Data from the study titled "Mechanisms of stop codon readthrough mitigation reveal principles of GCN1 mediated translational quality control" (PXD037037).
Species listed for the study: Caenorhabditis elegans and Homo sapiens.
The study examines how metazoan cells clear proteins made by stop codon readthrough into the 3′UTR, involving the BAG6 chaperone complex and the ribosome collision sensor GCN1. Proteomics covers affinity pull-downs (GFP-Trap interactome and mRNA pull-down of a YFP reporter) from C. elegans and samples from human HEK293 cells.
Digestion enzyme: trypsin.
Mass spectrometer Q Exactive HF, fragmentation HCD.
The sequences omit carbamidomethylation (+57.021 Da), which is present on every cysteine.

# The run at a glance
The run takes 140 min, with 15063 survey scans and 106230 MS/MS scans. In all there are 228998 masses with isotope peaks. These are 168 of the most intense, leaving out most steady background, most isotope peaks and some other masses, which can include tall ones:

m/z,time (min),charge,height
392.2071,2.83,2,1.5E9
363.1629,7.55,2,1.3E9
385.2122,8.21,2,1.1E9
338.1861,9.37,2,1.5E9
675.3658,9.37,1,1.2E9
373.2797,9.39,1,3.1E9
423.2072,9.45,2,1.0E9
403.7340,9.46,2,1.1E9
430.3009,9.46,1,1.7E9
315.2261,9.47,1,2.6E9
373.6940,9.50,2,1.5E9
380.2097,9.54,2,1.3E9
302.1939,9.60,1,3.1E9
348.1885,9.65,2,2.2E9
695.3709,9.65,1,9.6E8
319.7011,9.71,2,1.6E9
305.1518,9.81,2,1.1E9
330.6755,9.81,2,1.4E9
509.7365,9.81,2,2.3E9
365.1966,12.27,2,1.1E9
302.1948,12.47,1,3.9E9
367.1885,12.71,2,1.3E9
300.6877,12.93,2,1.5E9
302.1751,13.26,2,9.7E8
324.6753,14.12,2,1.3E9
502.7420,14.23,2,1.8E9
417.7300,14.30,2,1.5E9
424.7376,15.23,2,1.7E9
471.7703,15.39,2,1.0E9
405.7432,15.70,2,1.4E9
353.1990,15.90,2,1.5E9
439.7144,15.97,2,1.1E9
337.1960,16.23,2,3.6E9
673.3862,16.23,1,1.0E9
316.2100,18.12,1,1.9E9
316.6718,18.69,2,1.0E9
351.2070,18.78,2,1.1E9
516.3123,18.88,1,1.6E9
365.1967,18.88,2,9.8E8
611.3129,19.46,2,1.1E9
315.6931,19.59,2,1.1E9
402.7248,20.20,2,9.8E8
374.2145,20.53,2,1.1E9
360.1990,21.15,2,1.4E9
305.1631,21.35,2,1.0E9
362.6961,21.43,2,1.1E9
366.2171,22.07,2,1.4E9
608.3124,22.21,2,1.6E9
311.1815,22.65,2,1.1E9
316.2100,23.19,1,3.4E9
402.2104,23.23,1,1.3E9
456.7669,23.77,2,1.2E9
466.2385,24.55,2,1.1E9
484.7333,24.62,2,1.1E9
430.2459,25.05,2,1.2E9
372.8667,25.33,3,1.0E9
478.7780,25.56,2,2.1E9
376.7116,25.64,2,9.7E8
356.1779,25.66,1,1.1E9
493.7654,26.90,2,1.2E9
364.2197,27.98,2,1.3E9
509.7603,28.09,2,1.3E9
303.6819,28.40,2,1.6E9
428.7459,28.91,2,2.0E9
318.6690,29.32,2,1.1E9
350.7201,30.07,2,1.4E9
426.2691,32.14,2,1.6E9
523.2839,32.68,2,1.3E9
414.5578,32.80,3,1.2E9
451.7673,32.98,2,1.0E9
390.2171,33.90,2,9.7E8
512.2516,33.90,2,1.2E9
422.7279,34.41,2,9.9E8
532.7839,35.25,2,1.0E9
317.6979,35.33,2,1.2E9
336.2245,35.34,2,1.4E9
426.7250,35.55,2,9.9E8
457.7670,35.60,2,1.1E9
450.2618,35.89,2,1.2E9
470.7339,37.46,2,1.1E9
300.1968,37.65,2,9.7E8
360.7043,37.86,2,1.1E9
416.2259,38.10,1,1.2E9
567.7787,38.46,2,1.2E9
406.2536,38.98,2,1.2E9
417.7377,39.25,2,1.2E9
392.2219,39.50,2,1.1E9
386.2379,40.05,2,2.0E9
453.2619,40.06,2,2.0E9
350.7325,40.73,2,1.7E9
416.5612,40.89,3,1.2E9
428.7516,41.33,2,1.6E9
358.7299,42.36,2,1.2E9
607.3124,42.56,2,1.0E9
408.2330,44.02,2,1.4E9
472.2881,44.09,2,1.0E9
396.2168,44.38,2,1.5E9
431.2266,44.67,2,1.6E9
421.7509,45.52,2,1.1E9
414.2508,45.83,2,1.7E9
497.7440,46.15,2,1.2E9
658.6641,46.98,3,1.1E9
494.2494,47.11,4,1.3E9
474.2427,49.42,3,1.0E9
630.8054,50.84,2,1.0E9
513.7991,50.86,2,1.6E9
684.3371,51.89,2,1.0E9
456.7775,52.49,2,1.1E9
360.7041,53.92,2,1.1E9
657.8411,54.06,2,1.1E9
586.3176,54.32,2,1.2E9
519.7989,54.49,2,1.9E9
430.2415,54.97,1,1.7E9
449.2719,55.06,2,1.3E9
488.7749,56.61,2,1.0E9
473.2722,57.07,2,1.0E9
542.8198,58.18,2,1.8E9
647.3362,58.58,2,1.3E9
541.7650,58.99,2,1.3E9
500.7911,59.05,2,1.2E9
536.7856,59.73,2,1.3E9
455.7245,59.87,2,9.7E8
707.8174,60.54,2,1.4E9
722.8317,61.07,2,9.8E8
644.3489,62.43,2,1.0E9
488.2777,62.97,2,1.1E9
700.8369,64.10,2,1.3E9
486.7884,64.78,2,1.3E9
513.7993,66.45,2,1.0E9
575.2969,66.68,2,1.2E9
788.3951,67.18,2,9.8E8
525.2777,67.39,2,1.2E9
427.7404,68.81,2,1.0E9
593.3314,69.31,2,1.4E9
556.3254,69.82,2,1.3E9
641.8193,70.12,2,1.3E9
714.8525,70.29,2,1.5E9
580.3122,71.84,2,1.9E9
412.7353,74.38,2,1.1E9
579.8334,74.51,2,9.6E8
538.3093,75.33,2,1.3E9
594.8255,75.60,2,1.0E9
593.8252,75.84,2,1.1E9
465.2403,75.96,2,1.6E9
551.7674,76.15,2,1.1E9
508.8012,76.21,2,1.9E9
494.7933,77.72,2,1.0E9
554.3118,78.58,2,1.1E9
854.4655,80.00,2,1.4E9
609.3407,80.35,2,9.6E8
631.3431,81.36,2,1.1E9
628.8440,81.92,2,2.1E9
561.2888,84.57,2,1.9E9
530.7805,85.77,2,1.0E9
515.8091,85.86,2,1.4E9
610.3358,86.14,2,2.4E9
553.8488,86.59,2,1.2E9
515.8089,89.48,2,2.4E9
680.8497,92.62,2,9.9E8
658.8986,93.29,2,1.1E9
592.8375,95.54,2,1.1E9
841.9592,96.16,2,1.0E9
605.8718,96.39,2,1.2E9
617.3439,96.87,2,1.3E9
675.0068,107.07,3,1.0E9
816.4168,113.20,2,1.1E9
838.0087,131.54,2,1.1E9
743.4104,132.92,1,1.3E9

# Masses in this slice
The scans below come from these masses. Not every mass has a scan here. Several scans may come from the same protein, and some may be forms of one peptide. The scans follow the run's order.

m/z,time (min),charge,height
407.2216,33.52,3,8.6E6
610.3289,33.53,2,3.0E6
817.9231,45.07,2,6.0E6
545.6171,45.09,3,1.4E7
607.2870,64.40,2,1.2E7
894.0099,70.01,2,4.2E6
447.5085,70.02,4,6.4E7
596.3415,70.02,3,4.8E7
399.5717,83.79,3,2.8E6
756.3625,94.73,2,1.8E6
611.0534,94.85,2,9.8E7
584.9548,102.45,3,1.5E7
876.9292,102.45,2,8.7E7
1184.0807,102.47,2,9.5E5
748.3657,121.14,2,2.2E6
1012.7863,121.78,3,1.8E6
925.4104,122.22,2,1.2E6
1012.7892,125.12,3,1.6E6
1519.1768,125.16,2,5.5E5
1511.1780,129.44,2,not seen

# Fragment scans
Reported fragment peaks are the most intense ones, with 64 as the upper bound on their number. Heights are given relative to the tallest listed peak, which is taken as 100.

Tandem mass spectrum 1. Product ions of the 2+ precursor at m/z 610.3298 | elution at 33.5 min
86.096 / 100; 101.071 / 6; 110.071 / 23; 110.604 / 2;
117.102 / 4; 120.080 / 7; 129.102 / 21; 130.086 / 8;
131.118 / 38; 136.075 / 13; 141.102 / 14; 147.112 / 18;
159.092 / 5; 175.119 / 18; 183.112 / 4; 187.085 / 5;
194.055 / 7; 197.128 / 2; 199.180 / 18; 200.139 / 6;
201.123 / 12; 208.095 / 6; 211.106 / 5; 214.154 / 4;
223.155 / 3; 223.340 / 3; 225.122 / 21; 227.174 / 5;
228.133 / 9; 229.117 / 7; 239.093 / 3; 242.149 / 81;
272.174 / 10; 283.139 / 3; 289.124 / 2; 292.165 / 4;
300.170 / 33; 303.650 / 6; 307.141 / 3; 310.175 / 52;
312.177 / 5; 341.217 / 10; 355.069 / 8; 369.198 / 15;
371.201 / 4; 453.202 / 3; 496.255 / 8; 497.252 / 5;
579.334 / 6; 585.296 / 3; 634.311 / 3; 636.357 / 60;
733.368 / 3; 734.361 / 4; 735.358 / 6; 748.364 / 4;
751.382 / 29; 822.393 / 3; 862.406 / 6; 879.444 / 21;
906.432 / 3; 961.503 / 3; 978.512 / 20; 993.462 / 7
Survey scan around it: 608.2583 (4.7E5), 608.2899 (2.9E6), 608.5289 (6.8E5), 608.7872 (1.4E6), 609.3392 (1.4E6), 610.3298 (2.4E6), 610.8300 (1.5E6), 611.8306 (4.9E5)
Call: LQVQN(deam)GPIGHR, 0.99
From: Synaptojanin-2-binding protein (SYNJ2BP, P57105, Homo sapiens)
Fragment assignments:
ion	m/z
imm. L/I	86.096
imm. Q	101.071
imm. H	110.071
y1	175.119
internal-QV-28	200.139
a2	214.154
b2-17	225.122
internal-QV	228.133
b2	242.149
y2	312.177
b3	341.217
y3	369.198
y5	579.334
y6	636.357
y7-17	734.361
y7	751.382
y8	879.444
y9	978.512

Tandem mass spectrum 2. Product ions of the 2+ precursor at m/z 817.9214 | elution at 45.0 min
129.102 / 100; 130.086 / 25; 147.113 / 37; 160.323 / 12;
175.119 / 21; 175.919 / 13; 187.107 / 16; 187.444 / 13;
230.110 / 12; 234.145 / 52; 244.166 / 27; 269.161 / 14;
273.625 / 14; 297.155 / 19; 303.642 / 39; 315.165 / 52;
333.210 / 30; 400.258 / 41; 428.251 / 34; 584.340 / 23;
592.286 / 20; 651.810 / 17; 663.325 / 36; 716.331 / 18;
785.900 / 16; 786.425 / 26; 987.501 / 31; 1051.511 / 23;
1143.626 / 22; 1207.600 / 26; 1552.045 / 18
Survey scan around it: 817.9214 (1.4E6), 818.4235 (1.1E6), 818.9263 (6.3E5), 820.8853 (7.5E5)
Call: KADIGVAM(ox)GIAGSDVSK, 0.99
From: Sodium/potassium-transporting ATPase subunit alpha-1 (ATP1A1, P05023, Homo sapiens) (or a close relative)
Fragment assignments:
ion	m/z
y1-18	129.102
y1-17	130.086
y1	147.113
internal-VS	187.107
y2	234.145
b3-18	297.155
b3	315.165
y3	333.210
a4	400.258
b4	428.251
b6	584.340
y6	592.286
y7	663.325
y11	1051.511
y13	1207.600

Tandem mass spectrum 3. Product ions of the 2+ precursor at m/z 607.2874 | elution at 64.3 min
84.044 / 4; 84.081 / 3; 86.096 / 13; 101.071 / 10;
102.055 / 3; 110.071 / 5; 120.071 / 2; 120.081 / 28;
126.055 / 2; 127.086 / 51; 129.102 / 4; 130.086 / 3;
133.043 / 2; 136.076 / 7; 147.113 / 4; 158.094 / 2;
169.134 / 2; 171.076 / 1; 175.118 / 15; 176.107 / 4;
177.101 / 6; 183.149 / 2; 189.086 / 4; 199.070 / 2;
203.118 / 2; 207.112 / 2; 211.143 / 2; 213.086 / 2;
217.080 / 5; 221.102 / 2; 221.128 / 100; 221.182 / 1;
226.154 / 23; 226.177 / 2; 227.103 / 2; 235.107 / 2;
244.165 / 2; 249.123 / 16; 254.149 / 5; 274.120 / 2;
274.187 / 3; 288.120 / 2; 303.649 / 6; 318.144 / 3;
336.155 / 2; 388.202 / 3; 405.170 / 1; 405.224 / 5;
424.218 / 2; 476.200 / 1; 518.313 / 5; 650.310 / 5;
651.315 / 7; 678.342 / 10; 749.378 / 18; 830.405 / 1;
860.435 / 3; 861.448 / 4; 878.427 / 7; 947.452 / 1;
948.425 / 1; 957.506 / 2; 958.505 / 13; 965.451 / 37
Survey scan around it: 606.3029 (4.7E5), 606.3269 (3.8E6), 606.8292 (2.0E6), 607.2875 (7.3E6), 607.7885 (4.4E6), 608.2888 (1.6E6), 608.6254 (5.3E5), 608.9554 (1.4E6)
Call: TFSEACLMVR, 0.99
From: Small ribosomal subunit protein mS29 (DAP3, P51398, Homo sapiens)
Fragment assignments:
ion	m/z
imm. E-18	84.044
imm. L/I	86.096
imm. E	102.055
imm. F	120.081
imm. C(cam)	133.043
y1-17	158.094
y1	175.118
internal-SE-28	189.086
internal-SE-18	199.070
internal-FS-28	207.112
internal-SE	217.080
a2	221.128
internal-FS	235.107
b2	249.123
internal-CL	274.120
y2	274.187
internal-SEA	288.120
b3-18	318.144
b3	336.155
y3-17	388.202
y3	405.224
internal-ACLM	476.200
y4	518.313
y5	678.342
y6	749.378
y7	878.427
y8-17	948.425
y8	965.451

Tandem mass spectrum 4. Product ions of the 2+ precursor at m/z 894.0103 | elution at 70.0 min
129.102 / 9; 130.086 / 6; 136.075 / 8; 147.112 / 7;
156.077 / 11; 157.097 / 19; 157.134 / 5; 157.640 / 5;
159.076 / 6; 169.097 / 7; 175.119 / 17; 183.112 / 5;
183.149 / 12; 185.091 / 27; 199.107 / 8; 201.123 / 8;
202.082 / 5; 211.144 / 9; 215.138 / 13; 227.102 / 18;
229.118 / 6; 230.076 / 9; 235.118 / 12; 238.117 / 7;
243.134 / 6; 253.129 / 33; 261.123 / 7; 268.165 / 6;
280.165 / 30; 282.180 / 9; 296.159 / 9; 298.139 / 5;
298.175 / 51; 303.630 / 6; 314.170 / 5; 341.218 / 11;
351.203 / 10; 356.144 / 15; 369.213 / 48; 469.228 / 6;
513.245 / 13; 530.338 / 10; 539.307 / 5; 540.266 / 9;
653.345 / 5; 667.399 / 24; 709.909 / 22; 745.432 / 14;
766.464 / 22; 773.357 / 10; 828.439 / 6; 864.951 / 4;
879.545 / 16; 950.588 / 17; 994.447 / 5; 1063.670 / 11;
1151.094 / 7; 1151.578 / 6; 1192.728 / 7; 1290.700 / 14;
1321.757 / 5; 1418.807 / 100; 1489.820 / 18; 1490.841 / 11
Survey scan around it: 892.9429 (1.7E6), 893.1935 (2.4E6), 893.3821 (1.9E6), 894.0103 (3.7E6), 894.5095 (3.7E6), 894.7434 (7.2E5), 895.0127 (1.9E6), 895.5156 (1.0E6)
Call: SPIAPEELALVHNLRK, 0.99
From: Small ribosomal subunit protein mS29 (DAP3, P51398, Homo sapiens)
Fragment assignments:
ion	m/z
y1-18	129.102
y1-17	130.086
y1	147.112
a2	157.097
internal-AP	169.097
internal-PI-28	183.149
b2	185.091
internal-PE-28	199.107
internal-PI	211.144
internal-EL-28	215.138
internal-PE	227.102
internal-EL	243.134
b3-18	280.165
internal-PIA	282.180
internal-ELA-18	296.159
internal-APE	298.139
b3	298.175
internal-ELA	314.170
a4	341.218
b4-18	351.203
internal-PEE	356.144
b4	369.213
internal-PEEL	469.228
y4	530.338
internal-PEELA	540.266
internal-PEELAL	653.345
y5	667.399
y12^2	709.909
y13^2	745.432
y6	766.464
y7	879.545
y8	950.588
y9	1063.670
y10	1192.728
y11	1321.757
y12	1418.807

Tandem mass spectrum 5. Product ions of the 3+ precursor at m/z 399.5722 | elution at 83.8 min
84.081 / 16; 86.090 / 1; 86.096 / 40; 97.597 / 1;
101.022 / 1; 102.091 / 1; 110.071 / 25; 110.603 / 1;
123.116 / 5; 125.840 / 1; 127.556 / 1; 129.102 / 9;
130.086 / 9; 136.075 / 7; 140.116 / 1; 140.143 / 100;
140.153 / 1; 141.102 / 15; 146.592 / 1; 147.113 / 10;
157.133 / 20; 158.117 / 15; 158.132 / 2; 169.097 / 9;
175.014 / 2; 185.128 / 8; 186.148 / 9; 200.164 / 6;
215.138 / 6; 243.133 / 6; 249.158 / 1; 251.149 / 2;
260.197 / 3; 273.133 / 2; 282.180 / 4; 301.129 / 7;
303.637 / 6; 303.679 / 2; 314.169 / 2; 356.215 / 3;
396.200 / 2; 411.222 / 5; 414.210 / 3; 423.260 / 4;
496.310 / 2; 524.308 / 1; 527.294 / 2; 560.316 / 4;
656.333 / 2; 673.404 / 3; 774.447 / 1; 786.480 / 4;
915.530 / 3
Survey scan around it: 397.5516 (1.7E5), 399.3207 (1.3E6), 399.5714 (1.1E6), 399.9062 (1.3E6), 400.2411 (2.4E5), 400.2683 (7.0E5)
Call: PALELLHYLK, 0.99
From: Small ribosomal subunit protein mS29 (DAP3, P51398, Homo sapiens)
Fragment assignments:
ion	m/z
imm. K-17	84.081
imm. L/I	86.096
imm. H	110.071
y1-18	129.102
y1-17	130.086
imm. Y	136.075
a2	141.102
y1	147.113
b2	169.097
y2	260.197
b3	282.180
internal-ALE	314.169
internal-LEL	356.215
b4	411.222
internal-LHY	414.210
y3	423.260
a5	496.310
b5	524.308
internal-LLHY	527.294
y4	560.316
y5	673.404
b7	774.447
y6	786.480
y7	915.530

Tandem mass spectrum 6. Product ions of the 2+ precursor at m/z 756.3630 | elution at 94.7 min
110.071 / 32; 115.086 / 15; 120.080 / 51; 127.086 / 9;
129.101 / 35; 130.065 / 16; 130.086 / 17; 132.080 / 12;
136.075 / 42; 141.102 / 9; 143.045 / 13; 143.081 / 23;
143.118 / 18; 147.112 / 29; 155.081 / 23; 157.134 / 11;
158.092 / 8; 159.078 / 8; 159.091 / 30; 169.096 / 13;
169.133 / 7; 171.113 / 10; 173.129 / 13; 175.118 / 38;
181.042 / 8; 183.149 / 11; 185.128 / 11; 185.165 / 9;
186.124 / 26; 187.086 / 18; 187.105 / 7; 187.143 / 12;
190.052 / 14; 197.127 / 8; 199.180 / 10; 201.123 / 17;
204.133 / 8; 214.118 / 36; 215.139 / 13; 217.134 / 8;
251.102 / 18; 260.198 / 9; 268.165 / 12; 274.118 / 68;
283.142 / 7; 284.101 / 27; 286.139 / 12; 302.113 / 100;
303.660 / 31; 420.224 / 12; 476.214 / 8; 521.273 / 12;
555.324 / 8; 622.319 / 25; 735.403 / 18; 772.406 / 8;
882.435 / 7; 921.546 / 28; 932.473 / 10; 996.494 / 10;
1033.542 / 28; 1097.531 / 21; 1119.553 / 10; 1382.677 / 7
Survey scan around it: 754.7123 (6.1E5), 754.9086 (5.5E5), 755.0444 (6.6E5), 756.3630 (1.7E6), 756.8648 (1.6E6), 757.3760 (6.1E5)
Call: DWITNM(ox)ITTCLK, 0.99
From: E3 ISG15--protein ligase HERC5 (HERC5, Q9UII4, Homo sapiens)
Fragment assignments:
ion	m/z
y1-18	129.101
y1-17	130.086
y1	147.112
imm. W	159.091
y2	260.198
a2	274.118
b2-18	284.101
b2	302.113
y3	420.224
internal-ITNM(ox)	476.214
y4	521.273
y5	622.319
y6	735.403
y7	882.435
y8	996.494
y9	1097.531

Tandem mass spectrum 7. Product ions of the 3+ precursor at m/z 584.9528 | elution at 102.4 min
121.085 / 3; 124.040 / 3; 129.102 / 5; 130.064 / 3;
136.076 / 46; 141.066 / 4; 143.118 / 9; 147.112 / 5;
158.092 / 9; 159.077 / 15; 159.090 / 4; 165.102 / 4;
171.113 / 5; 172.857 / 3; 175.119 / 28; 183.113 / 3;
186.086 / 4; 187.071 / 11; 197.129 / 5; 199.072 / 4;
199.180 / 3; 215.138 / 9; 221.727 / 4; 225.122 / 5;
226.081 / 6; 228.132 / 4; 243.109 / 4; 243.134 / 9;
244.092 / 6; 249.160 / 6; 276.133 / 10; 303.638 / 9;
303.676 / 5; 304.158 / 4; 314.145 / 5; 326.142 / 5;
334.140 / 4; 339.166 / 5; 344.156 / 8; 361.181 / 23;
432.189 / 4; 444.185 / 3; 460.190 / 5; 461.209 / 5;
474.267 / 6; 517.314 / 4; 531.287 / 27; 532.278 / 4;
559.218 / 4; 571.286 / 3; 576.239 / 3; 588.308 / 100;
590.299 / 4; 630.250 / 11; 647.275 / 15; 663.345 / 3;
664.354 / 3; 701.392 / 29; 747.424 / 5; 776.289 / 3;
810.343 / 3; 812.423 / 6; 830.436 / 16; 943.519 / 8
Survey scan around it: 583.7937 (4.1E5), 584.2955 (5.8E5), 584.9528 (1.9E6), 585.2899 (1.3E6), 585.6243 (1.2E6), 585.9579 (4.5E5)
Call: DAFQNAYLELGGLGER, 0.99
From: Sodium/potassium-transporting ATPase subunit alpha-1 (ATP1A1, P05023, Homo sapiens)
Fragment assignments:
ion	m/z
imm. Y	136.076
internal-LG-28	143.118
y1-17	158.092
a2	159.077
internal-LG	171.113
y1	175.119
internal-NA	186.086
b2	187.071
internal-LE-28	215.138
internal-LE-18	225.122
internal-LGG	228.132
internal-QN	243.109
internal-LE	243.134
internal-FQ	276.133
y2	304.158
internal-QNA	314.145
b3	334.140
y3-17	344.156
y3	361.181
b4-18	444.185
y4	474.267
y5	531.287
b5-17	559.218
y6-17	571.286
b5	576.239
y6	588.308
b6-17	630.250
b6	647.275
y7	701.392
b7	810.343
y8-18	812.423
y8	830.436
y9	943.519

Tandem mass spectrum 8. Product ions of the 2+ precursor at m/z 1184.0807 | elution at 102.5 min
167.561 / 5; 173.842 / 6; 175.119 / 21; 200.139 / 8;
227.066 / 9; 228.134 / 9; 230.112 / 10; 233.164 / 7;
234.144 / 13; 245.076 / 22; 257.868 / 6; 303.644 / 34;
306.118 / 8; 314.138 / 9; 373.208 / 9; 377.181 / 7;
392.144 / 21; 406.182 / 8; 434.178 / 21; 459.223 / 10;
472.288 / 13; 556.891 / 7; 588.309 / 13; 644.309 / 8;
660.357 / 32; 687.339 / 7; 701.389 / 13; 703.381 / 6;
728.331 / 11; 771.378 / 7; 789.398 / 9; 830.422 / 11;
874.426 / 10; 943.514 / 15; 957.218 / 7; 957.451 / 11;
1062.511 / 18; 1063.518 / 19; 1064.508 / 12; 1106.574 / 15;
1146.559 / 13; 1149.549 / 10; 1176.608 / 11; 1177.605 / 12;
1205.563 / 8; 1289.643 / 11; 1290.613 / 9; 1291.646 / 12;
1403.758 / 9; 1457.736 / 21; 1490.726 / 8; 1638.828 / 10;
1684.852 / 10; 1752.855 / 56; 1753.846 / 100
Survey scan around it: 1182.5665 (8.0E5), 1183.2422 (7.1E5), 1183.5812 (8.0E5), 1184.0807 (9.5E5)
Compared with scan 7, the neutral mass is about 614.31 Da heavier. Recurring here: scan 7's y1, y6, y7, y8 and y9.
Call: DEELKDAFQNAYLELGGLGER, 0.99
From: Sodium/potassium-transporting ATPase subunit alpha-1 (ATP1A1, P05023, Homo sapiens)
Fragment assignments:
ion	m/z
y1	175.119
b2-18	227.066
internal-LGG	228.134
b2	245.076
y6	588.309
y7	701.389
y8	830.422
y9	943.514
y10	1106.574
y11	1177.605
y12	1291.646
y16	1752.855
y16 iso1	1753.846

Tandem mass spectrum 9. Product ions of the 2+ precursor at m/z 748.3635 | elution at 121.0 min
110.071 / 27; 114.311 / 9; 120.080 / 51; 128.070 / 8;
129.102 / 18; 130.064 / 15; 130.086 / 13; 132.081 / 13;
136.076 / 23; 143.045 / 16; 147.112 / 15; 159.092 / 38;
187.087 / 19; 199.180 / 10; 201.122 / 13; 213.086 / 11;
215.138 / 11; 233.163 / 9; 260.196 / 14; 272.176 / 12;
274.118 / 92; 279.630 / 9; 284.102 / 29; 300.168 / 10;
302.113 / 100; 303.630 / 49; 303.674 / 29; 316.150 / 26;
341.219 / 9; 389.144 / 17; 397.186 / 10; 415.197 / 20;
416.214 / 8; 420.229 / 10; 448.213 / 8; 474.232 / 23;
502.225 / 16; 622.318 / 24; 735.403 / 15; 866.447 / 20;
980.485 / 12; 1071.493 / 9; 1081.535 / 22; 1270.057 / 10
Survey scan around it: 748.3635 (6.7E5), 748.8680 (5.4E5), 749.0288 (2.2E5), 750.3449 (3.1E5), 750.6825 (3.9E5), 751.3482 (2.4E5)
Against scan 6, this peptide measures about 16.00 Da lighter. The peaks in common include scan 6's b2, y1, y2, y3, y5 and y6. Shifted by that mass: scan 6's y7 to 866.447, y8 to 980.485, y9 to 1081.535.
Call: DWITNMITTCLK, 0.99
From: E3 ISG15--protein ligase HERC5 (HERC5, Q9UII4, Homo sapiens)
Fragment assignments:
ion	m/z
y1-18	129.102
y1-17	130.086
y1	147.112
imm. W	159.092
internal-IT	215.138
y2	260.196
internal-WI-28	272.176
a2	274.118
b2-18	284.102
internal-WI	300.168
b2	302.113
b3-18	397.186
b3	415.197
y3	420.229
y5	622.318
y6	735.403
y7	866.447
y8	980.485
y9	1081.535

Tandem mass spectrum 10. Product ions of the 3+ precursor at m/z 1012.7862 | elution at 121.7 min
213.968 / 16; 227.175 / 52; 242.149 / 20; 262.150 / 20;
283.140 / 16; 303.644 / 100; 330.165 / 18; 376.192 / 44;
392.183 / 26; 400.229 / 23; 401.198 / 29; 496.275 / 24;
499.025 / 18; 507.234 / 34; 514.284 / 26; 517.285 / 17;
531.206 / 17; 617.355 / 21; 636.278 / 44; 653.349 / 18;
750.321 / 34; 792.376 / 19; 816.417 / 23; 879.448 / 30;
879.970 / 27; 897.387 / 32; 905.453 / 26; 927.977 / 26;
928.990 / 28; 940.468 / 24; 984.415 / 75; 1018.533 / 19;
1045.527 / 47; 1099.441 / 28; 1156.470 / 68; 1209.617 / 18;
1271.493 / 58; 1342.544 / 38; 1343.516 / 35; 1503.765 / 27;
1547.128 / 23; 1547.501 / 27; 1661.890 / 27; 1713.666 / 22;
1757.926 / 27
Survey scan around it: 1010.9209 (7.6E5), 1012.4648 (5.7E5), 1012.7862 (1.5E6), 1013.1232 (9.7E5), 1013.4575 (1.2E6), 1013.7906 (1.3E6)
Call: LLASEIYDILQSSNM(ox)ADGDSFNEMNSR, 0.99
From: Armadillo repeat-containing protein 1 (ARMC1, Q9NVT9, Homo sapiens)
Fragment assignments:
ion	m/z
b2	227.175
internal-LQ	242.149
y2	262.150
internal-SEI	330.165
y3	376.192
internal-IYD	392.183
b5-18	496.275
y4	507.234
b5	514.284
y5	636.278
y6	750.321
y7	897.387
b8	905.453
y8	984.415
b9	1018.533
y9	1099.441
y10	1156.470
y11	1271.493
y12	1342.544
y16-64	1713.666

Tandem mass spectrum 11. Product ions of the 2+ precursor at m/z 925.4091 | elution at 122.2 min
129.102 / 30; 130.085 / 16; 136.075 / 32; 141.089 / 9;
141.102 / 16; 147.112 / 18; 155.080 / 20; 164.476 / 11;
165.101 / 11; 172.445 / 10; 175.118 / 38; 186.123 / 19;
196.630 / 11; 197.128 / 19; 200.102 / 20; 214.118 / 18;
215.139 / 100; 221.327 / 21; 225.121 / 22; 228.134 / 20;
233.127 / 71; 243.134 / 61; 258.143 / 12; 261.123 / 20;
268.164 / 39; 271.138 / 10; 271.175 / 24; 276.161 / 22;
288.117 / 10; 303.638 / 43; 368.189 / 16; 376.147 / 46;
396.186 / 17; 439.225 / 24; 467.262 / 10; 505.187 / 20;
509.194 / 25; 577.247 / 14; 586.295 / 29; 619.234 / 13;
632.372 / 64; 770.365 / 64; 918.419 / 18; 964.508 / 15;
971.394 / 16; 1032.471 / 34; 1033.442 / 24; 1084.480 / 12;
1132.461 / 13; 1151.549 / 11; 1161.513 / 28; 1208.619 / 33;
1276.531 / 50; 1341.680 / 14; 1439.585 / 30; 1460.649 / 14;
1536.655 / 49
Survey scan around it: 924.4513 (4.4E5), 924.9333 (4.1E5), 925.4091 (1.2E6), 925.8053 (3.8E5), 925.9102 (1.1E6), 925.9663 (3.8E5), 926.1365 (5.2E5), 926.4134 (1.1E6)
Call: none found

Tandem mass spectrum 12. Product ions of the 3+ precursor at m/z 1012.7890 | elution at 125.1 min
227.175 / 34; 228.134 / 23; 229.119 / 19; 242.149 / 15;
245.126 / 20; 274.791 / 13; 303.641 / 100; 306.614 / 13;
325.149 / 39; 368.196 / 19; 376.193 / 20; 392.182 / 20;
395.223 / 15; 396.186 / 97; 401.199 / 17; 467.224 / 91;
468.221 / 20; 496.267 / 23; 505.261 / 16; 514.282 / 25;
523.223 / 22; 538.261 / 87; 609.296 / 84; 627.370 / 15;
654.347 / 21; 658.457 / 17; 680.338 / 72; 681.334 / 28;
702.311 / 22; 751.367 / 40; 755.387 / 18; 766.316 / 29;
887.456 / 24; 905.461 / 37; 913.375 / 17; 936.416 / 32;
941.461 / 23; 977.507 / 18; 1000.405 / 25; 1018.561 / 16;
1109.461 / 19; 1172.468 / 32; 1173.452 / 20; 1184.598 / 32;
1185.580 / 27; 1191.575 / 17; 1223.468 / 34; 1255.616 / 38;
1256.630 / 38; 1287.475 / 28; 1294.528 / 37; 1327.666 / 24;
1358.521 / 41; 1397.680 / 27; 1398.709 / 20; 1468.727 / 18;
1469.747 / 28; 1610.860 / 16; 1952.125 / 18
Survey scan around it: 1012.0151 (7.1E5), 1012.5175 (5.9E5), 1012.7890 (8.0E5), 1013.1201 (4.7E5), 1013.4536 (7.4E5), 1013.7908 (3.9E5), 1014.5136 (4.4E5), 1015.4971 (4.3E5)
Same precursor as scan 10, but 3 min later. A modification may sit on another residue here, which would move the fragments between the two sites. The peaks in common include that scan's b2, b5, b8 and y3.
Call: LLASEIYDILQSSNMADGDSFNEM(ox)NSR, 0.99
From: Armadillo repeat-containing protein 1 (ARMC1, Q9NVT9, Homo sapiens)
Fragment assignments:
ion	m/z
b2	227.175
y2-17	245.126
y3	376.193
internal-IYD	392.182
internal-LASE	401.199
b5-18	496.267
internal-IYDI	505.261
b5	514.282
y4	523.223
b6	627.370
y6-64	702.311
y6	766.316
b8-18	887.456
b8	905.461
y7	913.375
y8-64	936.416
y8	1000.405
b9	1018.561
y10	1172.468
y11	1287.475
y12-64	1294.528
y12	1358.521

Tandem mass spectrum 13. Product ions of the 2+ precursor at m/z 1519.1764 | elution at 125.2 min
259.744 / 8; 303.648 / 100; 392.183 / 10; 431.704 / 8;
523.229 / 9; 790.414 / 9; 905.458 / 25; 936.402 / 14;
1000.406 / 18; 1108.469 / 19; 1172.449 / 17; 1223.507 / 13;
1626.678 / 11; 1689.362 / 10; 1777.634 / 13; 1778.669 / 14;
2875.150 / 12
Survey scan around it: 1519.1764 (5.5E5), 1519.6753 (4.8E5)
Call: LLASEIYDILQSSN(deam)MADGDSFNEM(ox)NSR, 0.30; else LLASEIYDILQSSNMADGDSFNEM(ox)NSR via the M+1 peak, 0.25; else anything else, 0.45
From: Armadillo repeat-containing protein 1 (ARMC1, Q9NVT9, Homo sapiens), if the peptide is right
Fragment assignments (first sequence):
ion	m/z
internal-IYD	392.183
y4	523.229
b8	905.458
y8	1000.406
y10	1172.449
y16	1778.669

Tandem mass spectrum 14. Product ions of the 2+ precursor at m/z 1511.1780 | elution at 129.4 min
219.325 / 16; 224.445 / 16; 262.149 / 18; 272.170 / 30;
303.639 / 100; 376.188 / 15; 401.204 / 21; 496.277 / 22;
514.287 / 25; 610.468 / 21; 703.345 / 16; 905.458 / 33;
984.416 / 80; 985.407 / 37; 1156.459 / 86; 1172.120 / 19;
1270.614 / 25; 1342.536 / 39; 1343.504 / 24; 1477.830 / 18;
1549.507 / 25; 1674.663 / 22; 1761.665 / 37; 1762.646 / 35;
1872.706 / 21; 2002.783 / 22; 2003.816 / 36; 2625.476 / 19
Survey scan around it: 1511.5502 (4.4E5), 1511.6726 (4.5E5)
Call: LLASEIYDILQSSNMADGDSFNEMNSR via the M+1 peak, 0.80; else LLASEIYDILQ(deam)SSNMADGDSFNEMNSR, 0.05; else anything else, 0.15
From: Armadillo repeat-containing protein 1 (ARMC1, Q9NVT9, Homo sapiens)
Fragment assignments (first sequence):
ion	m/z
y2	262.149
y3	376.188
internal-LASE	401.204
b5-18	496.277
b5	514.287
b8	905.458
y8	984.416
y10	1156.459
y12	1342.536
y15	1674.663
y16	1761.665
y17-17	1872.706

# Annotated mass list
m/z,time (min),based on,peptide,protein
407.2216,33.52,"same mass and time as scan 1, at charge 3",LQVQN(deam)GPIGHR,SYNJ2BP
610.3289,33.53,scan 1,LQVQN(deam)GPIGHR,SYNJ2BP
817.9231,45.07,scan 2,KADIGVAM(ox)GIAGSDVSK,ATP1A1 (or a close relative)
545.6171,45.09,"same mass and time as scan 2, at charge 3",KADIGVAM(ox)GIAGSDVSK,ATP1A1 (or a close relative)
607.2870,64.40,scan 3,TFSEACLMVR,DAP3
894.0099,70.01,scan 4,SPIAPEELALVHNLRK,DAP3
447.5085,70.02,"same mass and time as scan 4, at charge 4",SPIAPEELALVHNLRK,DAP3
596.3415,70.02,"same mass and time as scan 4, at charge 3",SPIAPEELALVHNLRK,DAP3
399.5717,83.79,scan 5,PALELLHYLK,DAP3
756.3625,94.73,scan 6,DWITNM(ox)ITTCLK,HERC5
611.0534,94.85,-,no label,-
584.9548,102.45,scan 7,DAFQNAYLELGGLGER,ATP1A1
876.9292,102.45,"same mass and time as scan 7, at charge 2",DAFQNAYLELGGLGER,ATP1A1
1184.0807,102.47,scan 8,DEELKDAFQNAYLELGGLGER,ATP1A1
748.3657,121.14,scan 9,DWITNMITTCLK,HERC5
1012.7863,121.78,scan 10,LLASEIYDILQSSNM(ox)ADGDSFNEMNSR,ARMC1
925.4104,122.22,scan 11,no label,-
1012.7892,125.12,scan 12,LLASEIYDILQSSNMADGDSFNEM(ox)NSR,ARMC1
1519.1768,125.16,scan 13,LLASEIYDILQSSN(deam)MADGDSFNEM(ox)NSR (only a guess),"ARMC1, if the peptide is right"
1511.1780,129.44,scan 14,LLASEIYDILQSSNMADGDSFNEMNSR via the M+1 peak (uncertain),ARMC1

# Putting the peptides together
- Scans 2, 7 and 8: 3 peptides of Sodium/potassium-transporting ATPase subunit alpha-1 (ATP1A1, P05023, Homo sapiens). These scans cover residues 531-551 and 727-743 of its 1023 residues. 1 of the peptides could also come from a close relative.
- Scans 3, 4 and 5: 3 peptides of Small ribosomal subunit protein mS29 (DAP3, P51398, Homo sapiens). These scans cover residues 93-102, 104-113 and 280-295 of its 398 residues.